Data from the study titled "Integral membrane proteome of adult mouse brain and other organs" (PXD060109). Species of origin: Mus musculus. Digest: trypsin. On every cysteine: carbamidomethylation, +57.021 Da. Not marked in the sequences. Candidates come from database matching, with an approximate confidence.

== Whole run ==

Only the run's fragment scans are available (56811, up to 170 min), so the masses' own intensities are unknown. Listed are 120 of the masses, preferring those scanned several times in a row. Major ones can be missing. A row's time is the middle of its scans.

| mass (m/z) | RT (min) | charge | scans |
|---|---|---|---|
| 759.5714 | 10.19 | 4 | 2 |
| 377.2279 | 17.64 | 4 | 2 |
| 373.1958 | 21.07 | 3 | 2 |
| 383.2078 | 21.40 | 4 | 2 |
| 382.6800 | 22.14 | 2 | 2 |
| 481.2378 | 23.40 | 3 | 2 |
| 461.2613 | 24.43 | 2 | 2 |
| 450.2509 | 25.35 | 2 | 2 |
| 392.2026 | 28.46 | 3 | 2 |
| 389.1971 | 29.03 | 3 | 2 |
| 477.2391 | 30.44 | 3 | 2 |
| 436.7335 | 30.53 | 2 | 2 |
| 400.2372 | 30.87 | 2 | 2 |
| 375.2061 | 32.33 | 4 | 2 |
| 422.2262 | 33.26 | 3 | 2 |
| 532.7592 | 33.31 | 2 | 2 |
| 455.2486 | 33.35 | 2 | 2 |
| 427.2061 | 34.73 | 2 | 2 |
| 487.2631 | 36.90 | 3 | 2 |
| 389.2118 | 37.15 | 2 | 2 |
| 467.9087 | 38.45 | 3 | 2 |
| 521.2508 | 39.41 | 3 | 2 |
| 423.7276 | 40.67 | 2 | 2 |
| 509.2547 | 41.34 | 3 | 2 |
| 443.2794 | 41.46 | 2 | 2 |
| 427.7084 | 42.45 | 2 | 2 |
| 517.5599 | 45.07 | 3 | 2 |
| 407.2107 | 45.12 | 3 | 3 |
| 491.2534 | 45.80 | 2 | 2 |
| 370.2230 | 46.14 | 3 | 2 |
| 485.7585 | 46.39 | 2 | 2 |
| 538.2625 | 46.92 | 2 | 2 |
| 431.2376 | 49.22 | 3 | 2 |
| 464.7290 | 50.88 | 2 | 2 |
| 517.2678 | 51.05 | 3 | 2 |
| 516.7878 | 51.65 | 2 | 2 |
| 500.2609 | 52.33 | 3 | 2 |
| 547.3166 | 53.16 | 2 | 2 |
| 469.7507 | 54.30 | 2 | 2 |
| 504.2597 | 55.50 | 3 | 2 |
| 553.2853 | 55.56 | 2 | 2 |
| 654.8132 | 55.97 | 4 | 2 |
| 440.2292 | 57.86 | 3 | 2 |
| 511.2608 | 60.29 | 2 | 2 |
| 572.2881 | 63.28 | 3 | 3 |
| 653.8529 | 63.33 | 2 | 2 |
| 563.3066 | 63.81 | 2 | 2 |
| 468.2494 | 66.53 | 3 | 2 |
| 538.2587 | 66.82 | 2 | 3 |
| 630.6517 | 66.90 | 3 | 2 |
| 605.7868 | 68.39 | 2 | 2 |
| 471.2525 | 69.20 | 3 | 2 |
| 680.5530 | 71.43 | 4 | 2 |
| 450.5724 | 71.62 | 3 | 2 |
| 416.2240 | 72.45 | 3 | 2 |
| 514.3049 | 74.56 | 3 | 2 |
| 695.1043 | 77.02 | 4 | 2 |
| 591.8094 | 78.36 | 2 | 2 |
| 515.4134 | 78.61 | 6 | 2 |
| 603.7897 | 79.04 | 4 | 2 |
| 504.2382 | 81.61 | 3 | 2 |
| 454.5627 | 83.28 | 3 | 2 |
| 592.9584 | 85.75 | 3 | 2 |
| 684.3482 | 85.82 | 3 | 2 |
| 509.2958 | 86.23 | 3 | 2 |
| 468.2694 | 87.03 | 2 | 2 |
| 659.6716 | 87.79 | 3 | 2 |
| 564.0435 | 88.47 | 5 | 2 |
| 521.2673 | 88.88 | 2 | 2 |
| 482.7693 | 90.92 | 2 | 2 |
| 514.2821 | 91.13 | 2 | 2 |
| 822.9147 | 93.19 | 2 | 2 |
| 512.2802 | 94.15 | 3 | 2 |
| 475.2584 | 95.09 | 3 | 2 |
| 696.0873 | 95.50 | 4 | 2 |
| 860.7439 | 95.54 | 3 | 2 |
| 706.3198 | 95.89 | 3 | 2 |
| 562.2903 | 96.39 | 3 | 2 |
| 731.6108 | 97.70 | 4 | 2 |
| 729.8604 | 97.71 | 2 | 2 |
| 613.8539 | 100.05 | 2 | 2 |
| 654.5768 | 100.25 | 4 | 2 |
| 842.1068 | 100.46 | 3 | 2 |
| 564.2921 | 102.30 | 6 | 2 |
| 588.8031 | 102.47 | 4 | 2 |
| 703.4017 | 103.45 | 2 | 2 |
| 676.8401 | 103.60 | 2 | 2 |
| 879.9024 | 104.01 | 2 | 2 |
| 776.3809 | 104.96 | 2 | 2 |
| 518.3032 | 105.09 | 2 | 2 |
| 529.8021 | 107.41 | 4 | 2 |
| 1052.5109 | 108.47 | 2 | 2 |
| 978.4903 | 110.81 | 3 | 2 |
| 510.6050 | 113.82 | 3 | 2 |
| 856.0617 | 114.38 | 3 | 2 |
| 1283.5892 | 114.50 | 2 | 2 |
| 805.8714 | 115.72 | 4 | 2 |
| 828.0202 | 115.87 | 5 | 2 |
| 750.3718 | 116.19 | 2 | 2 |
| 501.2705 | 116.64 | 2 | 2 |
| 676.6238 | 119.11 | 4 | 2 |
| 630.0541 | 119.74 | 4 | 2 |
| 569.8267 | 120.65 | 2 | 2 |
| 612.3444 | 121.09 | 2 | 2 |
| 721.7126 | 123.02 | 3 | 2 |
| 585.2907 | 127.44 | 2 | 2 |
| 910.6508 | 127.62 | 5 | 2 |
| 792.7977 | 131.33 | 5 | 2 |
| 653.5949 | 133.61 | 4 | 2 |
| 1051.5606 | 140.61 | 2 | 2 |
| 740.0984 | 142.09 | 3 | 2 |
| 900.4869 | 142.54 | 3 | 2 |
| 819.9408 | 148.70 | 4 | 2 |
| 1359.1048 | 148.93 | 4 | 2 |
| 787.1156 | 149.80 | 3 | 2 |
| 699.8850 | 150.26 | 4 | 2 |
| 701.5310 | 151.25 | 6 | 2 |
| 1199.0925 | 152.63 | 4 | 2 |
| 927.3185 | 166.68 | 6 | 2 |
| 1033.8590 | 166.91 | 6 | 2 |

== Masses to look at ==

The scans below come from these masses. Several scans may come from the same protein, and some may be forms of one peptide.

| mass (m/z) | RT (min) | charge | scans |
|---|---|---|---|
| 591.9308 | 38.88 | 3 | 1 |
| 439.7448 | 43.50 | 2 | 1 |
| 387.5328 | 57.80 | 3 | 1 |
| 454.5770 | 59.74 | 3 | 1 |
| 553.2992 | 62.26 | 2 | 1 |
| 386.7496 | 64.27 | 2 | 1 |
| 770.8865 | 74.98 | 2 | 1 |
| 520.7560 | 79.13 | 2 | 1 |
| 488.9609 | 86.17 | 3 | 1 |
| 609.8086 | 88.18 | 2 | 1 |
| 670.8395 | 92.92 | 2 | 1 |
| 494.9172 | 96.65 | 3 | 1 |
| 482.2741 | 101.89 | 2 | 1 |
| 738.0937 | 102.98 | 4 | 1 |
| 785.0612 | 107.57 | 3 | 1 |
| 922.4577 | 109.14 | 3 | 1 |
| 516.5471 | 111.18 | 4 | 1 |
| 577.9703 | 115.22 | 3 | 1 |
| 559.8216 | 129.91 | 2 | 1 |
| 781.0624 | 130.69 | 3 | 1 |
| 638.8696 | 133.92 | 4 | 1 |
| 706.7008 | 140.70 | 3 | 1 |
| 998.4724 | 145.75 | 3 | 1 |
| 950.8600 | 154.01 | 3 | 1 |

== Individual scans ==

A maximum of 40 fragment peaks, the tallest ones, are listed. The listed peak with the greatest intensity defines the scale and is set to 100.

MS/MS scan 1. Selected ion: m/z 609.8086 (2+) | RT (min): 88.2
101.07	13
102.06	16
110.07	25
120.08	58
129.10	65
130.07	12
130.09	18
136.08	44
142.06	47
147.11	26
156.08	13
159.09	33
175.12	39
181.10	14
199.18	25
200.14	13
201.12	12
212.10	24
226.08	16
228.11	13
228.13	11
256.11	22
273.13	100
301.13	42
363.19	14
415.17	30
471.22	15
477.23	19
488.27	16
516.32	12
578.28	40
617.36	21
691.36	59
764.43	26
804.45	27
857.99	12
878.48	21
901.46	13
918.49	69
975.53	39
Sequence: ENPNFTELVR
ID confidence: firm, 99%
Other candidates: none in contention
Fragment matches:
101.07	13	?
102.06	16	a1
110.07	25	?
120.08	58	Imm-F
129.10	65	?
130.07	12	?
130.09	18	?
136.08	44	?
142.06	47	?
147.11	26	?
156.08	13	?
159.09	33	?
175.12	39	y1
181.10	14	?
199.18	25	?
200.14	13	?
201.12	12	?
212.10	24	?
226.08	16	b2-H2O
228.11	13	?
228.13	11	?
256.11	22	?
273.13	100	?
301.13	42	?
363.19	14	?
415.17	30	?
471.22	15	?
477.23	19	?
488.27	16	y8(2+)
516.32	12	y4
578.28	40	?
617.36	21	y5
691.36	59	?
764.43	26	y6
804.45	27	?
857.99	12	?
878.48	21	y7
901.46	13	?
918.49	69	?
975.53	39	y8

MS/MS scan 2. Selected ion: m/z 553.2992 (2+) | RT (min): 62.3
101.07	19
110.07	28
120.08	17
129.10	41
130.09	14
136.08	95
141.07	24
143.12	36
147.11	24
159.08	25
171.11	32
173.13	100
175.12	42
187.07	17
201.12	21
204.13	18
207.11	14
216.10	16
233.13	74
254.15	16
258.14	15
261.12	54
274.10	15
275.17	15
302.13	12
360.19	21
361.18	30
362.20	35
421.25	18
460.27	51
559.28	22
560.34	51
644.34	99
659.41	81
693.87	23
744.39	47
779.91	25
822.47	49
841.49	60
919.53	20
Sequence: ADPYVVVSAGK
ID confidence: firm, 99%
Other candidates: none in contention
Fragment matches:
101.07	19	?
110.07	28	?
120.08	17	?
129.10	41	y1-H2O
130.09	14	y1-NH3
136.08	95	Imm-Y
141.07	24	?
143.12	36	?
147.11	24	y1
159.08	25	a2
171.11	32	?
173.13	100	?
175.12	42	?
187.07	17	b2
201.12	21	?
204.13	18	y2
207.11	14	?
216.10	16	internal SAG
233.13	74	?
254.15	16	?
258.14	15	y3-NH3
261.12	54	?
274.10	15	?
275.17	15	y3
302.13	12	?
360.19	21	internal PYV
361.18	30	?
362.20	35	y4
421.25	18	?
460.27	51	y9(2+)
559.28	22	?
560.34	51	y6
644.34	99	?
659.41	81	y7
693.87	23	?
744.39	47	b7
779.91	25	?
822.47	49	y8
841.49	60	?
919.53	20	y9

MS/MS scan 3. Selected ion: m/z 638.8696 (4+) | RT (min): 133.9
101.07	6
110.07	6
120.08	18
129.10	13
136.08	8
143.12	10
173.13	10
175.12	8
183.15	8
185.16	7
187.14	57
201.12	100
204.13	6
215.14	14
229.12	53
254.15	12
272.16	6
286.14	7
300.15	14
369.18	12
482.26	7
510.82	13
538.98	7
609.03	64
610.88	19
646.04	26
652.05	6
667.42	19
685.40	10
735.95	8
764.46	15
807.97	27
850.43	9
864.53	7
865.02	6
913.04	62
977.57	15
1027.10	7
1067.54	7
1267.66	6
Sequence: DLASLVEPISGHLSLPPSVRPVLR
ID confidence: firm, 99%
Other candidates: none in contention
Fragment matches:
101.07	6	?
110.07	6	Imm-H
120.08	18	?
129.10	13	?
136.08	8	?
143.12	10	?
173.13	10	?
175.12	8	y1
183.15	8	?
185.16	7	?
187.14	57	?
201.12	100	a2
204.13	6	?
215.14	14	?
229.12	53	b2
254.15	12	?
272.16	6	a3
286.14	7	?
300.15	14	b3
369.18	12	b4-H2O
482.26	7	b5-H2O
510.82	13	y9(2+)
538.98	7	y15(3+)
609.03	64	y17(3+)
610.88	19	y11(2+)
646.04	26	?
652.05	6	y18(3+)
667.42	19	y12(2+)
685.40	10	?
735.95	8	y13(2+)
764.46	15	y14(2+)
807.97	27	y15(2+)
850.43	9	?
864.53	7	?
865.02	6	?
913.04	62	y17(2+)
977.57	15	y18(2+)
1027.10	7	y19(2+)
1067.54	7	?
1267.66	6	?

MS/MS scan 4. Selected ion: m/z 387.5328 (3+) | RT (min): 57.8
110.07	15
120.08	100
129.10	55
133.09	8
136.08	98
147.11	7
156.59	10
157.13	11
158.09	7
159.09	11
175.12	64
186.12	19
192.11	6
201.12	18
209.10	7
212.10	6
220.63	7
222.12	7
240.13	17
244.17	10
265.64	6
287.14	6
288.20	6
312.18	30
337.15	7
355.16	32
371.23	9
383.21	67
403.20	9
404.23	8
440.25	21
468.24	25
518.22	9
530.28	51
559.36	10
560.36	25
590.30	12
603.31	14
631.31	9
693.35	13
Sequence: (pyro)-QKDIYFAHR
ID confidence: firm, 99%
Other candidates: none in contention
Fragment matches:
110.07	15	Imm-H
120.08	100	Imm-F
129.10	55	?
133.09	8	?
136.08	98	Imm-Y
147.11	7	?
156.59	10	y2(2+)
157.13	11	?
158.09	7	y1-NH3
159.09	11	?
175.12	64	y1
186.12	19	?
192.11	6	y3(2+)
201.12	18	?
209.10	7	internal AH
212.10	6	?
220.63	7	?
222.12	7	b2-H2O
240.13	17	b2
244.17	10	?
265.64	6	y4(2+)
287.14	6	?
288.20	6	?
312.18	30	y2
337.15	7	b3-H2O
355.16	32	b3
371.23	9	?
383.21	67	y3
403.20	9	?
404.23	8	?
440.25	21	a4
468.24	25	b4
518.22	9	?
530.28	51	y4
559.36	10	?
560.36	25	?
590.30	12	?
603.31	14	a5
631.31	9	b5
693.35	13	y5

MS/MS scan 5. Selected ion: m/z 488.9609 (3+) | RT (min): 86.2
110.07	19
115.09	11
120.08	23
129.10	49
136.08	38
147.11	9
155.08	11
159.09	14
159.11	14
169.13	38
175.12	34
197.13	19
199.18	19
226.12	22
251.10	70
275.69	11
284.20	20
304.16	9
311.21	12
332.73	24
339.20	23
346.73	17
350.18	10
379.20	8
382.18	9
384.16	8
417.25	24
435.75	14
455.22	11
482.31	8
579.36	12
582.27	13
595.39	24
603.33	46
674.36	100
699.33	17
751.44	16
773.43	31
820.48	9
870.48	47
Sequence: KKPGALPVAWLER
ID confidence: firm, 99%
Other candidates: none in contention
Fragment matches:
110.07	19	?
115.09	11	?
120.08	23	?
129.10	49	b2(2+)
136.08	38	?
147.11	9	?
155.08	11	internal PG
159.09	14	Imm-W
159.11	14	?
169.13	38	internal PV-CO
175.12	34	y1
197.13	19	internal PV
199.18	19	?
226.12	22	internal PGA
251.10	70	?
275.69	11	?
284.20	20	?
304.16	9	y2
311.21	12	?
332.73	24	?
339.20	23	internal PGAL
346.73	17	b7(2+)
350.18	10	?
379.20	8	?
382.18	9	?
384.16	8	?
417.25	24	y3
435.75	14	y7(2+)
455.22	11	?
482.31	8	b5
579.36	12	?
582.27	13	?
595.39	24	b6
603.33	46	y4
674.36	100	y5
699.33	17	?
751.44	16	?
773.43	31	y6
820.48	9	?
870.48	47	y7

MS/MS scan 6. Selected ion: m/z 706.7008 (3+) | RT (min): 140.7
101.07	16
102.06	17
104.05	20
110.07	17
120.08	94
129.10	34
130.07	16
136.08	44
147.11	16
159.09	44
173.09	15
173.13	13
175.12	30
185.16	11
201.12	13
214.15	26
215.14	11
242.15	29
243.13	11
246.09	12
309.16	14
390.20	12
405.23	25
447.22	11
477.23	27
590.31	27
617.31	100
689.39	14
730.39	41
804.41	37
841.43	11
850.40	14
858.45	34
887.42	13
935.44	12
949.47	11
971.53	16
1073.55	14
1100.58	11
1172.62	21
Sequence: ISANDFLGSLELQLPDMVR
ID confidence: good, 90%
Other candidates: none in contention
Fragment matches:
101.07	16	Imm-Q
102.06	17	Imm-E
104.05	20	Imm-M
110.07	17	?
120.08	94	Imm-F
129.10	34	?
130.07	16	?
136.08	44	?
147.11	16	?
159.09	44	?
173.09	15	?
173.13	13	a2
175.12	30	y1
185.16	11	?
201.12	13	b2
214.15	26	internal LQ-CO
215.14	11	internal LE-CO
242.15	29	internal LQ
243.13	11	internal LE
246.09	12	?
309.16	14	y5(2+)
390.20	12	?
405.23	25	y3
447.22	11	?
477.23	27	?
590.31	27	?
617.31	100	y5
689.39	14	?
730.39	41	y6
804.41	37	?
841.43	11	?
850.40	14	?
858.45	34	y7
887.42	13	b9-H2O
935.44	12	?
949.47	11	?
971.53	16	y8
1073.55	14	?
1100.58	11	y9
1172.62	21	?

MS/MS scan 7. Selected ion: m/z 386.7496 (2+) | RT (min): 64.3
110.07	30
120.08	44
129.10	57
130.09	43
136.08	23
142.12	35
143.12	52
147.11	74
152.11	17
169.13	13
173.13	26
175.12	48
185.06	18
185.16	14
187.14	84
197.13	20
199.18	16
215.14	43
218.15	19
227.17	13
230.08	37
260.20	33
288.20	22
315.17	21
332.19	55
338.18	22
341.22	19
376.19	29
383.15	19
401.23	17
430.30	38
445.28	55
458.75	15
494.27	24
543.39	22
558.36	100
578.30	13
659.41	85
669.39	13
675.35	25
Sequence: K(fo)AIATLK
ID confidence: tentative, 55%
Other candidates: LTLLNAK [speculative, 20%]; other [speculative, 25%]
Fragment matches under the best match:
110.07	30	?
120.08	44	?
129.10	57	a1
130.09	43	y1-NH3
136.08	23	?
142.12	35	?
143.12	52	?
147.11	74	y1
152.11	17	?
169.13	13	?
173.13	26	?
175.12	48	?
185.06	18	?
185.16	14	?
187.14	84	?
197.13	20	?
199.18	16	?
215.14	43	?
218.15	19	?
227.17	13	?
230.08	37	?
260.20	33	y2
288.20	22	?
315.17	21	?
332.19	55	?
338.18	22	?
341.22	19	b3
376.19	29	?
383.15	19	?
401.23	17	?
430.30	38	?
445.28	55	?
458.75	15	?
494.27	24	?
543.39	22	?
558.36	100	?
578.30	13	?
659.41	85	?
669.39	13	?
675.35	25	?

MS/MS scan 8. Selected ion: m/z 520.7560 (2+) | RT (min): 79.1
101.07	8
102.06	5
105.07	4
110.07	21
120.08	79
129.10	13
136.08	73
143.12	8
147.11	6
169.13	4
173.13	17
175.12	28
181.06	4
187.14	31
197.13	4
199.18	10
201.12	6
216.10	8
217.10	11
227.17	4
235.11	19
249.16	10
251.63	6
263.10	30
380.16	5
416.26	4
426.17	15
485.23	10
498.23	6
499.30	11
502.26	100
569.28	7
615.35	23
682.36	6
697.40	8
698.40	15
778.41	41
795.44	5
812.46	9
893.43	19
Sequence: FDYLPTER
ID confidence: firm, 99%
Other candidates: none in contention
Fragment matches:
101.07	8	?
102.06	5	Imm-E
105.07	4	?
110.07	21	?
120.08	79	Imm-F
129.10	13	?
136.08	73	Imm-Y
143.12	8	?
147.11	6	?
169.13	4	?
173.13	17	?
175.12	28	y1
181.06	4	?
187.14	31	?
197.13	4	?
199.18	10	?
201.12	6	?
216.10	8	?
217.10	11	?
227.17	4	?
235.11	19	a2
249.16	10	?
251.63	6	y4(2+)
263.10	30	b2
380.16	5	?
416.26	4	?
426.17	15	b3
485.23	10	y4-NH3
498.23	6	?
499.30	11	?
502.26	100	y4
569.28	7	?
615.35	23	y5
682.36	6	?
697.40	8	?
698.40	15	?
778.41	41	y6
795.44	5	?
812.46	9	?
893.43	19	y7

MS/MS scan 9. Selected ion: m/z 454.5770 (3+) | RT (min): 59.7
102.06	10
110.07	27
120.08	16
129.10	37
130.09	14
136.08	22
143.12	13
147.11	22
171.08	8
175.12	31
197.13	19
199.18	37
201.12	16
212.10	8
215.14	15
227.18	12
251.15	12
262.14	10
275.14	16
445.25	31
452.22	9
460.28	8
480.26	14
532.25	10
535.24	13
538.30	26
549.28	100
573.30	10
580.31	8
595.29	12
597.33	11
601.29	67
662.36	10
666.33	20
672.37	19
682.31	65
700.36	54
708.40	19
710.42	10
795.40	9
Sequence: RVESEVLPNYR
ID confidence: firm, 99%
Other candidates: none in contention
Fragment matches:
102.06	10	Imm-E
110.07	27	?
120.08	16	b2-NH3(2+)
129.10	37	?
130.09	14	?
136.08	22	Imm-Y
143.12	13	?
147.11	22	?
171.08	8	?
175.12	31	y1
197.13	19	?
199.18	37	?
201.12	16	?
212.10	8	internal PN
215.14	15	?
227.18	12	?
251.15	12	?
262.14	10	?
275.14	16	y4(2+)
445.25	31	?
452.22	9	y3
460.28	8	?
480.26	14	?
532.25	10	y4-NH3
535.24	13	?
538.30	26	?
549.28	100	y4
573.30	10	a5
580.31	8	?
595.29	12	?
597.33	11	?
601.29	67	b5
662.36	10	y5
666.33	20	?
672.37	19	a6
682.31	65	?
700.36	54	b6
708.40	19	?
710.42	10	?
795.40	9	?

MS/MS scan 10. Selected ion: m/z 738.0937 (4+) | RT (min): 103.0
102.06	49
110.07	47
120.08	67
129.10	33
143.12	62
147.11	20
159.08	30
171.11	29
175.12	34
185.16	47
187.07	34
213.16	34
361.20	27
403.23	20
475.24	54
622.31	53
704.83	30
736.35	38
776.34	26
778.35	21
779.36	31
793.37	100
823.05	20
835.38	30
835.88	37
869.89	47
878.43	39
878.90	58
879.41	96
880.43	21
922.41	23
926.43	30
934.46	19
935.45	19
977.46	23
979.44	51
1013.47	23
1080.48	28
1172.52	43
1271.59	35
Sequence: GLEQDRQETDVHFNSLTGEGNFNWR
ID confidence: firm, 99%
Other candidates: none in contention
Fragment matches:
102.06	49	Imm-E
110.07	47	Imm-H
120.08	67	Imm-F
129.10	33	?
143.12	62	a2
147.11	20	?
159.08	30	internal TG
171.11	29	b2
175.12	34	y1
185.16	47	?
187.07	34	internal GE
213.16	34	?
361.20	27	y2
403.23	20	?
475.24	54	y3
622.31	53	y4
704.83	30	b12(2+)
736.35	38	y5
776.34	26	y6-NH3
778.35	21	b13(2+)
779.36	31	?
793.37	100	y6
823.05	20	?
835.38	30	b14(2+)
835.88	37	b14(2+)+i
869.89	47	b15-H2O(2+)
878.43	39	?
878.90	58	b15(2+)
879.41	96	?
880.43	21	?
922.41	23	y7
926.43	30	b16-H2O(2+)
934.46	19	?
935.45	19	b16(2+)
977.46	23	b17-NH3(2+)
979.44	51	y8
1013.47	23	?
1080.48	28	y9
1172.52	43	b10
1271.59	35	b11

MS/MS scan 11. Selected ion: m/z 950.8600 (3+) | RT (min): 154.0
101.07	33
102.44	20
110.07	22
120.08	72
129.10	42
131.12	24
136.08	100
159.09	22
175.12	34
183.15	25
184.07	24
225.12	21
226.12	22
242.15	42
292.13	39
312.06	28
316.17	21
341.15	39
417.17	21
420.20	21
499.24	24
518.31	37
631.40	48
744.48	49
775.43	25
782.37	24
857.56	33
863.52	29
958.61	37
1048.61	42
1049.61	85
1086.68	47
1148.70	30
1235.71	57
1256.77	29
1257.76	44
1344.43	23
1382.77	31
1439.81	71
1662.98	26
Sequence: LQPQDWTSLEGPLQGLQTLLLMVLR selected as M+1
ID confidence: good, 90%
Other candidates: none in contention
Fragment matches:
101.07	33	Imm-Q
102.44	20	?
110.07	22	?
120.08	72	?
129.10	42	?
131.12	24	?
136.08	100	?
159.09	22	Imm-W
175.12	34	y1
183.15	25	?
184.07	24	?
225.12	21	b2-NH3
226.12	22	?
242.15	42	b2
292.13	39	?
312.06	28	?
316.17	21	?
341.15	39	internal PQD
417.17	21	?
420.20	21	?
499.24	24	?
518.31	37	y4
631.40	48	y5
744.48	49	y6
775.43	25	?
782.37	24	?
857.56	33	y7
863.52	29	?
958.61	37	y8
1048.61	42	?
1049.61	85	?
1086.68	47	?
1148.70	30	?
1235.71	57	?
1256.77	29	y11
1257.76	44	?
1344.43	23	?
1382.77	31	?
1439.81	71	?
1662.98	26	?

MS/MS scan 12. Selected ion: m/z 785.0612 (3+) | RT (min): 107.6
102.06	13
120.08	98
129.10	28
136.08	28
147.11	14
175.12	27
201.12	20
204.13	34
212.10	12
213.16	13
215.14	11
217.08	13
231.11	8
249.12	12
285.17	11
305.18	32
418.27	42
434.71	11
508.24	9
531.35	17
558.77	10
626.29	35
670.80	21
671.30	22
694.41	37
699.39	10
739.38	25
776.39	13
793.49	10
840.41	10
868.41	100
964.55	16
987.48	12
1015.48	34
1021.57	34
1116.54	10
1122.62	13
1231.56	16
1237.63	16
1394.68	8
Sequence: AGRPEDLEFTDTGGNVYILTGK
ID confidence: firm, 99%
Other candidates: none in contention
Fragment matches:
102.06	13	Imm-E
120.08	98	Imm-F
129.10	28	y1-H2O
136.08	28	Imm-Y
147.11	14	y1
175.12	27	?
201.12	20	y4-NH3(2+)
204.13	34	y2
212.10	12	?
213.16	13	?
215.14	11	internal LT
217.08	13	internal TD
231.11	8	internal FT-H2O
249.12	12	internal FT
285.17	11	b3
305.18	32	y3
418.27	42	y4
434.71	11	b8(2+)
508.24	9	b9(2+)
531.35	17	y5
558.77	10	b10(2+)
626.29	35	b6
670.80	21	?
671.30	22	?
694.41	37	y6
699.39	10	?
739.38	25	b7
776.39	13	?
793.49	10	y7
840.41	10	?
868.41	100	b8
964.55	16	y9
987.48	12	?
1015.48	34	b9
1021.57	34	y10
1116.54	10	b10
1122.62	13	y11
1231.56	16	b11
1237.63	16	y12
1394.68	8	?

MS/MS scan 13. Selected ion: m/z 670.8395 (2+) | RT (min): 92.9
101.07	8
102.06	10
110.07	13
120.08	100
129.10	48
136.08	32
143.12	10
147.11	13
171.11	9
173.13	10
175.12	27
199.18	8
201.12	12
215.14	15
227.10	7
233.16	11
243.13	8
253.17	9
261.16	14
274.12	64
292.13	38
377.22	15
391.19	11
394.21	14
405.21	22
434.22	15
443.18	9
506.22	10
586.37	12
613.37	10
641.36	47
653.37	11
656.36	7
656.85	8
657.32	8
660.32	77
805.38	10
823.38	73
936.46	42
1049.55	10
Sequence: GSFLIYPESEAK
ID confidence: firm, 99%
Other candidates: none in contention
Fragment matches:
101.07	8	?
102.06	10	Imm-E
110.07	13	?
120.08	100	Imm-F
129.10	48	y1-H2O
136.08	32	Imm-Y
143.12	10	?
147.11	13	y1
171.11	9	?
173.13	10	?
175.12	27	?
199.18	8	?
201.12	12	y2-NH3
215.14	15	?
227.10	7	internal PE
233.16	11	internal FL-CO
243.13	8	?
253.17	9	?
261.16	14	internal FL
274.12	64	b3-H2O
292.13	38	b3
377.22	15	a4
391.19	11	?
394.21	14	?
405.21	22	b4
434.22	15	y4
443.18	9	internal PESE
506.22	10	?
586.37	12	?
613.37	10	?
641.36	47	?
653.37	11	?
656.36	7	?
656.85	8	?
657.32	8	?
660.32	77	y6
805.38	10	y7-H2O
823.38	73	y7
936.46	42	y8
1049.55	10	y9

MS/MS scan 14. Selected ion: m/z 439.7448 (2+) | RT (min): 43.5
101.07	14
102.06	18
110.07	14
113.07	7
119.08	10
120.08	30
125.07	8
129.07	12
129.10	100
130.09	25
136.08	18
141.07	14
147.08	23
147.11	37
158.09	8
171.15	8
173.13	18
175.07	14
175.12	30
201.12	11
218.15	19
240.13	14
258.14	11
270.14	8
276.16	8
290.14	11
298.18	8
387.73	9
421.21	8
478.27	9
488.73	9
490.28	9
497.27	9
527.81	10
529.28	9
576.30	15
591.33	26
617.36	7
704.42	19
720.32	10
Sequence: SSLTTIEK
ID confidence: firm, 99%
Other candidates: none in contention
Fragment matches:
101.07	14	?
102.06	18	Imm-E
110.07	14	?
113.07	7	?
119.08	10	?
120.08	30	?
125.07	8	?
129.07	12	?
129.10	100	y1-H2O
130.09	25	y1-NH3
136.08	18	?
141.07	14	?
147.08	23	a2
147.11	37	y1
158.09	8	?
171.15	8	?
173.13	18	?
175.07	14	b2
175.12	30	?
201.12	11	?
218.15	19	?
240.13	14	?
258.14	11	y2-H2O
270.14	8	b3-H2O
276.16	8	y2
290.14	11	?
298.18	8	?
387.73	9	?
421.21	8	?
478.27	9	?
488.73	9	?
490.28	9	y4
497.27	9	?
527.81	10	?
529.28	9	?
576.30	15	?
591.33	26	y5
617.36	7	?
704.42	19	y6
720.32	10	?

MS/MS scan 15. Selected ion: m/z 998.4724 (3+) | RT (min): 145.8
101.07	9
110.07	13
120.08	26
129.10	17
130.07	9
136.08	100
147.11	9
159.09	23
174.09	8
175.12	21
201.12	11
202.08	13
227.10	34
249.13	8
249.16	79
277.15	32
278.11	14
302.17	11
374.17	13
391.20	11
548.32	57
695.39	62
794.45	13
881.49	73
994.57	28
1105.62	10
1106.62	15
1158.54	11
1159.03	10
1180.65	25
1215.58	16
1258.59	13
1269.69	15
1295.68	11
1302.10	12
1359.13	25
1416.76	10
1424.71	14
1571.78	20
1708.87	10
Sequence: IYNSSLEDEFSHFEDWLSVFPLYR
ID confidence: firm, 99%
Other candidates: none in contention
Fragment matches:
101.07	9	?
110.07	13	Imm-H
120.08	26	Imm-F
129.10	17	?
130.07	9	?
136.08	100	Imm-Y
147.11	9	?
159.09	23	Imm-W
174.09	8	internal NS-CO
175.12	21	y1
201.12	11	internal SL
202.08	13	internal NS
227.10	34	?
249.13	8	?
249.16	79	a2
277.15	32	b2
278.11	14	internal YN
302.17	11	?
374.17	13	b3-NH3
391.20	11	b3
548.32	57	y4
695.39	62	y5
794.45	13	y6
881.49	73	y7
994.57	28	y8
1105.62	10	?
1106.62	15	?
1158.54	11	y18(2+)
1159.03	10	?
1180.65	25	y9
1215.58	16	?
1258.59	13	y20(2+)
1269.69	15	?
1295.68	11	y10
1302.10	12	y21(2+)
1359.13	25	y22(2+)
1416.76	10	?
1424.71	14	y11
1571.78	20	y12
1708.87	10	?

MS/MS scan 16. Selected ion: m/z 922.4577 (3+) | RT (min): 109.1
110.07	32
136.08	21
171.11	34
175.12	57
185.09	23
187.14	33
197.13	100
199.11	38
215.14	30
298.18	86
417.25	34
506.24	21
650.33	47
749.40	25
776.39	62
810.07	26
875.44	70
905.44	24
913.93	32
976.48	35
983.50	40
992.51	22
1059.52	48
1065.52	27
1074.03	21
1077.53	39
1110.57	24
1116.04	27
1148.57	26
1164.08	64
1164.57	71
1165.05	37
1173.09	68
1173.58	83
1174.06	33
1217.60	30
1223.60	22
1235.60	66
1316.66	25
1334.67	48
Sequence: not identified

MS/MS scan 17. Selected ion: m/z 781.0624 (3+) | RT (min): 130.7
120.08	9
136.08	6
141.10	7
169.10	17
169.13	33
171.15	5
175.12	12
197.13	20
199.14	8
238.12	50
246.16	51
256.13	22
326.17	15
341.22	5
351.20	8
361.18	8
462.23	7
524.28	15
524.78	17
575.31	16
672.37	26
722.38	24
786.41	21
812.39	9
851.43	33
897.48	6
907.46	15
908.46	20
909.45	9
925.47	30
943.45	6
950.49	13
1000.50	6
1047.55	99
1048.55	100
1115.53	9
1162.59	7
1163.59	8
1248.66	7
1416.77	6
Sequence: VVIWNTDDVALDDVNPLTGER
ID confidence: firm, 99%
Other candidates: none in contention
Fragment matches:
120.08	9	?
136.08	6	?
141.10	7	?
169.10	17	?
169.13	33	?
171.15	5	a2
175.12	12	y1
197.13	20	?
199.14	8	b2
238.12	50	?
246.16	51	?
256.13	22	?
326.17	15	?
341.22	5	?
351.20	8	?
361.18	8	y3
462.23	7	y4
524.28	15	?
524.78	17	?
575.31	16	y5
672.37	26	y6
722.38	24	?
786.41	21	y7
812.39	9	?
851.43	33	?
897.48	6	?
907.46	15	?
908.46	20	?
909.45	9	?
925.47	30	?
943.45	6	b8
950.49	13	?
1000.50	6	y9
1047.55	99	?
1048.55	100	?
1115.53	9	y10
1162.59	7	?
1163.59	8	?
1248.66	7	?
1416.77	6	?
Likely co-fragmented peptide: ASGPGLNASGIPASLPVEFTIDAR/3 at m/z 780.75, with 246.16 = y2 | 722.38 = y6 | 812.39 = b10 | 851.43 = y7 | 925.47 = b11 | 950.49 = y8 | 1047.55 = y9

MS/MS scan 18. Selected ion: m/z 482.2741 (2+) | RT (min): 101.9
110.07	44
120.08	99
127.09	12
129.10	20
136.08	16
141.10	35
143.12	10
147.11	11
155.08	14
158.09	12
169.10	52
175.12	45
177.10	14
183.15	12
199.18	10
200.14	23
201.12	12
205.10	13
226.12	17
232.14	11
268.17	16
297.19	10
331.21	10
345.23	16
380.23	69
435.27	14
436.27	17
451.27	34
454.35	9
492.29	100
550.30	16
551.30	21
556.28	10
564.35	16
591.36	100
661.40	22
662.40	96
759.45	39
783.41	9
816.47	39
Sequence: FGPAVFLGR
ID confidence: firm, 99%
Other candidates: none in contention
Fragment matches:
110.07	44	?
120.08	99	Imm-F
127.09	12	internal GP-CO
129.10	20	?
136.08	16	?
141.10	35	internal PA-CO
143.12	10	?
147.11	11	?
155.08	14	internal GP
158.09	12	y1-NH3
169.10	52	internal PA
175.12	45	y1
177.10	14	a2
183.15	12	?
199.18	10	?
200.14	23	?
201.12	12	?
205.10	13	b2
226.12	17	internal GPA
232.14	11	y2
268.17	16	internal PAV
297.19	10	?
331.21	10	?
345.23	16	y3
380.23	69	y7(2+)
435.27	14	?
436.27	17	?
451.27	34	?
454.35	9	?
492.29	100	y4
550.30	16	?
551.30	21	?
556.28	10	?
564.35	16	?
591.36	100	y5
661.40	22	?
662.40	96	y6
759.45	39	y7
783.41	9	?
816.47	39	y8

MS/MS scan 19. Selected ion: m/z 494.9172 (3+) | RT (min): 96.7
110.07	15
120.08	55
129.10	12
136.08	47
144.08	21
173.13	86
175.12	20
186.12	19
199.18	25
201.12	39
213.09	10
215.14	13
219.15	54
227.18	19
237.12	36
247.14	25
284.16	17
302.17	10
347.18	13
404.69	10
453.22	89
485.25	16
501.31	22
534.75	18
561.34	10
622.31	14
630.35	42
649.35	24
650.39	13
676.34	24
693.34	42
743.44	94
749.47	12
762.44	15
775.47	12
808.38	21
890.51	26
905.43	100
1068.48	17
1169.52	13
Sequence: LSLTYPDAHYFR
ID confidence: firm, 99%
Other candidates: none in contention
Fragment matches:
110.07	15	Imm-H
120.08	55	Imm-F
129.10	12	?
136.08	47	Imm-Y
144.08	21	?
173.13	86	a2
175.12	20	y1
186.12	19	?
199.18	25	?
201.12	39	b2
213.09	10	internal PD
215.14	13	internal LT
219.15	54	?
227.18	19	?
237.12	36	?
247.14	25	?
284.16	17	internal SLT-H2O
302.17	10	internal SLT
347.18	13	y5(2+)
404.69	10	y6(2+)
453.22	89	y7(2+)
485.25	16	y3
501.31	22	?
534.75	18	y8(2+)
561.34	10	?
622.31	14	y4
630.35	42	?
649.35	24	?
650.39	13	?
676.34	24	?
693.34	42	y5
743.44	94	?
749.47	12	?
762.44	15	?
775.47	12	?
808.38	21	y6
890.51	26	?
905.43	100	y7
1068.48	17	y8
1169.52	13	y9
Likely co-fragmented peptide: VFLENVIR/2 at m/z 495.29, with 247.14 = b2 | 501.31 = y4 | 630.35 = y5 | 743.44 = y6 | 890.51 = y7

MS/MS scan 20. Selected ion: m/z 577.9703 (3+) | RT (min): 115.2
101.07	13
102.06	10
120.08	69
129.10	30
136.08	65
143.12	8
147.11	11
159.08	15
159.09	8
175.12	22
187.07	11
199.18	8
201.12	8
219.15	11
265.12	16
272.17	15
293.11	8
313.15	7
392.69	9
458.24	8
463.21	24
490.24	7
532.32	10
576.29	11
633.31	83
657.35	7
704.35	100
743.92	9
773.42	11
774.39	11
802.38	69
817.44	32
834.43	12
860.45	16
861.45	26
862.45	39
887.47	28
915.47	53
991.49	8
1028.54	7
Sequence: DAFRPSQILAGLCQR
ID confidence: firm, 99%
Other candidates: none in contention
Fragment matches:
101.07	13	Imm-Q
102.06	10	?
120.08	69	Imm-F
129.10	30	?
136.08	65	?
143.12	8	?
147.11	11	?
159.08	15	a2
159.09	8	?
175.12	22	y1
187.07	11	b2
199.18	8	?
201.12	8	?
219.15	11	?
265.12	16	?
272.17	15	?
293.11	8	?
313.15	7	internal PSQ
392.69	9	b7-H2O(2+)
458.24	8	b8(2+)
463.21	24	y3
490.24	7	b4
532.32	10	?
576.29	11	y4
633.31	83	y5
657.35	7	?
704.35	100	y6
743.92	9	?
773.42	11	y13(2+)
774.39	11	a7
802.38	69	b7
817.44	32	y7
834.43	12	?
860.45	16	?
861.45	26	?
862.45	39	?
887.47	28	a8
915.47	53	b8
991.49	8	?
1028.54	7	b9

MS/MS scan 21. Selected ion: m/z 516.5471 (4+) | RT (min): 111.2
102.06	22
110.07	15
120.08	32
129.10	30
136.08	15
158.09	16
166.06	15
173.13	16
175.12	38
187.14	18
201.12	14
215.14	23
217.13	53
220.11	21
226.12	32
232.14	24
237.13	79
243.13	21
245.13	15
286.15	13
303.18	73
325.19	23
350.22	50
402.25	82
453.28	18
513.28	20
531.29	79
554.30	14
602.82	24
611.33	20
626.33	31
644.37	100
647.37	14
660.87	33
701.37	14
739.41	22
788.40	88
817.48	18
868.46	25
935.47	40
Sequence: VHLFEIEKPQVVLEVAGR
ID confidence: firm, 99%
Other candidates: none in contention
Fragment matches:
102.06	22	Imm-E
110.07	15	Imm-H
120.08	32	Imm-F
129.10	30	?
136.08	15	?
158.09	16	y1-NH3
166.06	15	?
173.13	16	?
175.12	38	y1
187.14	18	?
201.12	14	?
215.14	23	internal EI-CO
217.13	53	?
220.11	21	?
226.12	32	internal PQ
232.14	24	y2
237.13	79	b2
243.13	21	internal EI
245.13	15	?
286.15	13	y3-NH3
303.18	73	y3
325.19	23	internal PQV
350.22	50	b3
402.25	82	y4
453.28	18	internal KPQV
513.28	20	y5-H2O
531.29	79	y5
554.30	14	?
602.82	24	b10-NH3(2+)
611.33	20	b10(2+)
626.33	31	b5
644.37	100	y6
647.37	14	?
660.87	33	b11(2+)
701.37	14	?
739.41	22	b6
788.40	88	?
817.48	18	?
868.46	25	b7
935.47	40	?

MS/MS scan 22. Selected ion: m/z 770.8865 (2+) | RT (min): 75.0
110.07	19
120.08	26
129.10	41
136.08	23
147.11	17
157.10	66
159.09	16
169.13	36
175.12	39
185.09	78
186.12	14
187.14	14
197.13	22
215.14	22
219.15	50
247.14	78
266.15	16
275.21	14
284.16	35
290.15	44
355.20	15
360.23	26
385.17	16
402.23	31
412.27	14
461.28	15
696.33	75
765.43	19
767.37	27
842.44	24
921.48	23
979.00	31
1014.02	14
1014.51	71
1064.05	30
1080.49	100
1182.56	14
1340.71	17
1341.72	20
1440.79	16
Sequence: VFLTPSEAPPPDDR
ID confidence: firm, 99%
Other candidates: none in contention
Fragment matches:
110.07	19	?
120.08	26	Imm-F
129.10	41	?
136.08	23	?
147.11	17	?
157.10	66	?
159.09	16	?
169.13	36	?
175.12	39	y1
185.09	78	?
186.12	14	?
187.14	14	?
197.13	22	?
215.14	22	?
219.15	50	a2
247.14	78	b2
266.15	16	?
275.21	14	?
284.16	35	?
290.15	44	y2
355.20	15	?
360.23	26	b3
385.17	16	internal PSEA
402.23	31	?
412.27	14	?
461.28	15	b4
696.33	75	y6
765.43	19	?
767.37	27	y7
842.44	24	?
921.48	23	?
979.00	31	?
1014.02	14	?
1014.51	71	?
1064.05	30	?
1080.49	100	y10
1182.56	14	?
1340.71	17	?
1341.72	20	?
1440.79	16	?

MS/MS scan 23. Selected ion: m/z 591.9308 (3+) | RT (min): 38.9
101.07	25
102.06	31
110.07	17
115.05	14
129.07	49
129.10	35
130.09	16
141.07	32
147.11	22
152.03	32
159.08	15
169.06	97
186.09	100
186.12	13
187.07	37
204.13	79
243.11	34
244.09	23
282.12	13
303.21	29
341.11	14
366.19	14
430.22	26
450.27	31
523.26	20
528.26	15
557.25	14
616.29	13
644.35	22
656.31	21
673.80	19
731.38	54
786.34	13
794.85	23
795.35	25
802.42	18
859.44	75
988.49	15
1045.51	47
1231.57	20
Sequence: GQGGQDGEGEGASGHFVGK
ID confidence: firm, 99%
Other candidates: none in contention
Fragment matches:
101.07	25	Imm-Q
102.06	31	Imm-E
110.07	17	Imm-H
115.05	14	internal GG
129.07	49	internal GA
129.10	35	y1-H2O
130.09	16	y1-NH3
141.07	32	internal AS-H2O
147.11	22	y1
152.03	32	?
159.08	15	internal AS
169.06	97	b2-NH3
186.09	100	b2
186.12	13	y2-H2O
187.07	37	internal GE
204.13	79	y2
243.11	34	b3
244.09	23	internal QD
282.12	13	b4-H2O
303.21	29	y3
341.11	14	?
366.19	14	y7(2+)
430.22	26	y9(2+)
450.27	31	y4
523.26	20	y11(2+)
528.26	15	?
557.25	14	?
616.29	13	y13(2+)
644.35	22	y6
656.31	21	?
673.80	19	y14(2+)
731.38	54	y7
786.34	13	y17-NH3(2+)
794.85	23	y17(2+)
795.35	25	y17(2+)+i
802.42	18	y8
859.44	75	y9
988.49	15	y10
1045.51	47	y11
1231.57	20	y13

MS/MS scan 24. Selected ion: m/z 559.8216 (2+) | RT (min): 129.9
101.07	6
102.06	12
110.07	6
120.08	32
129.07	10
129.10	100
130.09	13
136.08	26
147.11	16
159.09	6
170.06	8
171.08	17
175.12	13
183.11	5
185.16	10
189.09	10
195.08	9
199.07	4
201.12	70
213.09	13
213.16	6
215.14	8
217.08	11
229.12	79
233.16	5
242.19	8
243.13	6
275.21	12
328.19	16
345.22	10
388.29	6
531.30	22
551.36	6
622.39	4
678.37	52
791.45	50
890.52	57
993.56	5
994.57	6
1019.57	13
Sequence: VEVLFWGLR
ID confidence: firm, 99%
Other candidates: none in contention
Fragment matches:
101.07	6	?
102.06	12	Imm-E
110.07	6	?
120.08	32	Imm-F
129.07	10	?
129.10	100	?
130.09	13	?
136.08	26	?
147.11	16	?
159.09	6	Imm-W
170.06	8	?
171.08	17	?
175.12	13	y1
183.11	5	?
185.16	10	internal VL-CO
189.09	10	?
195.08	9	?
199.07	4	?
201.12	70	a2
213.09	13	?
213.16	6	internal VL
215.14	8	?
217.08	11	?
229.12	79	b2
233.16	5	?
242.19	8	?
243.13	6	?
275.21	12	?
328.19	16	b3
345.22	10	y3
388.29	6	?
531.30	22	y4
551.36	6	?
622.39	4	?
678.37	52	y5
791.45	50	y6
890.52	57	y7
993.56	5	?
994.57	6	?
1019.57	13	y8

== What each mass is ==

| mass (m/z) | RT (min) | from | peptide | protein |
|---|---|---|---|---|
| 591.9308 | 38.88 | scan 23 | GQGGQDGEGEGASGHFVGK | Fer1l4 |
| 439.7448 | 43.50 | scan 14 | SSLTTIEK | Slco2a1 |
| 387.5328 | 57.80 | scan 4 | (pyro)-QKDIYFAHR | Smpd2 |
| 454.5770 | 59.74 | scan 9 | RVESEVLPNYR | Fer1l4 |
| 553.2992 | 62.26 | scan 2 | ADPYVVVSAGK | Fer1l4 |
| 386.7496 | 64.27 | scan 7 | K(fo)AIATLK (uncertain) | Fer1l4 (or a close relative), if the peptide is right |
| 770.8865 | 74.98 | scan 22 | VFLTPSEAPPPDDR | Fer1l4 |
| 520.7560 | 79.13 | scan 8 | FDYLPTER | Fer1l4 |
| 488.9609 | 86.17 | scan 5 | KKPGALPVAWLER | Gpaa1 |
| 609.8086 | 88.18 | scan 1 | ENPNFTELVR | Fer1l4 |
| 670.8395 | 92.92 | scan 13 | GSFLIYPESEAK | Fer1l4 |
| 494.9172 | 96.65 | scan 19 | LSLTYPDAHYFR | Smpd2 |
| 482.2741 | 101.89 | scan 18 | FGPAVFLGR | Fer1l4 |
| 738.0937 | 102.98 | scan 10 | GLEQDRQETDVHFNSLTGEGNFNWR | Fer1l4 |
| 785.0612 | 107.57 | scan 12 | AGRPEDLEFTDTGGNVYILTGK | Fer1l4 |
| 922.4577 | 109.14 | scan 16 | unknown | - |
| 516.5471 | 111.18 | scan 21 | VHLFEIEKPQVVLEVAGR | Fer1l4 |
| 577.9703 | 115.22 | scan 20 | DAFRPSQILAGLCQR | Fer1l4 |
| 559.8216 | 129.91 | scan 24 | VEVLFWGLR | Fer1l4 (or a close relative) |
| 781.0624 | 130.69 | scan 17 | VVIWNTDDVALDDVNPLTGER | Fer1l4 |
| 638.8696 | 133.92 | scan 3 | DLASLVEPISGHLSLPPSVRPVLR | Fer1l4 |
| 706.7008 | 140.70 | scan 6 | ISANDFLGSLELQLPDMVR | Fer1l4 |
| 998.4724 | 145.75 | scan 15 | IYNSSLEDEFSHFEDWLSVFPLYR | Fer1l4 |
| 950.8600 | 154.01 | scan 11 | LQPQDWTSLEGPLQGLQTLLLMVLR selected as M+1 | Gpaa1 |

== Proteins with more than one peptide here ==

- Scans 1, 2, 3, 6, 8, 9, 10, 12, 13, 15, 17, 18, 20, 21, 22, 23 and 24: 17 peptides of Fer-1-like protein 4 (Fer1l4, A3KGK3). These scans cover residues 1049-1057, 1118-1141, 1145-1153, 1158-1196, 1373-1415, 1418-1429, 1469-1479, 1564-1578, 1597-1610, 1695-1715, 1727-1751, 1756-1763, 1797-1815 and 1878-1899 of its 1992 residues. 1 of the peptides could also come from a close relative. Scan 7 may belong here too.
- Scans 4 and 19: 2 peptides of Sphingomyelin phosphodiesterase 2 (Smpd2, O70572). These scans cover residues 63-74 and 144-152 of its 419 residues.
- Scans 5 and 11: 2 peptides of GPI-anchor transamidase component GPAA1 (Gpaa1, Q9WTK3). These scans cover residues 82-94 and 272-296 of its 621 residues.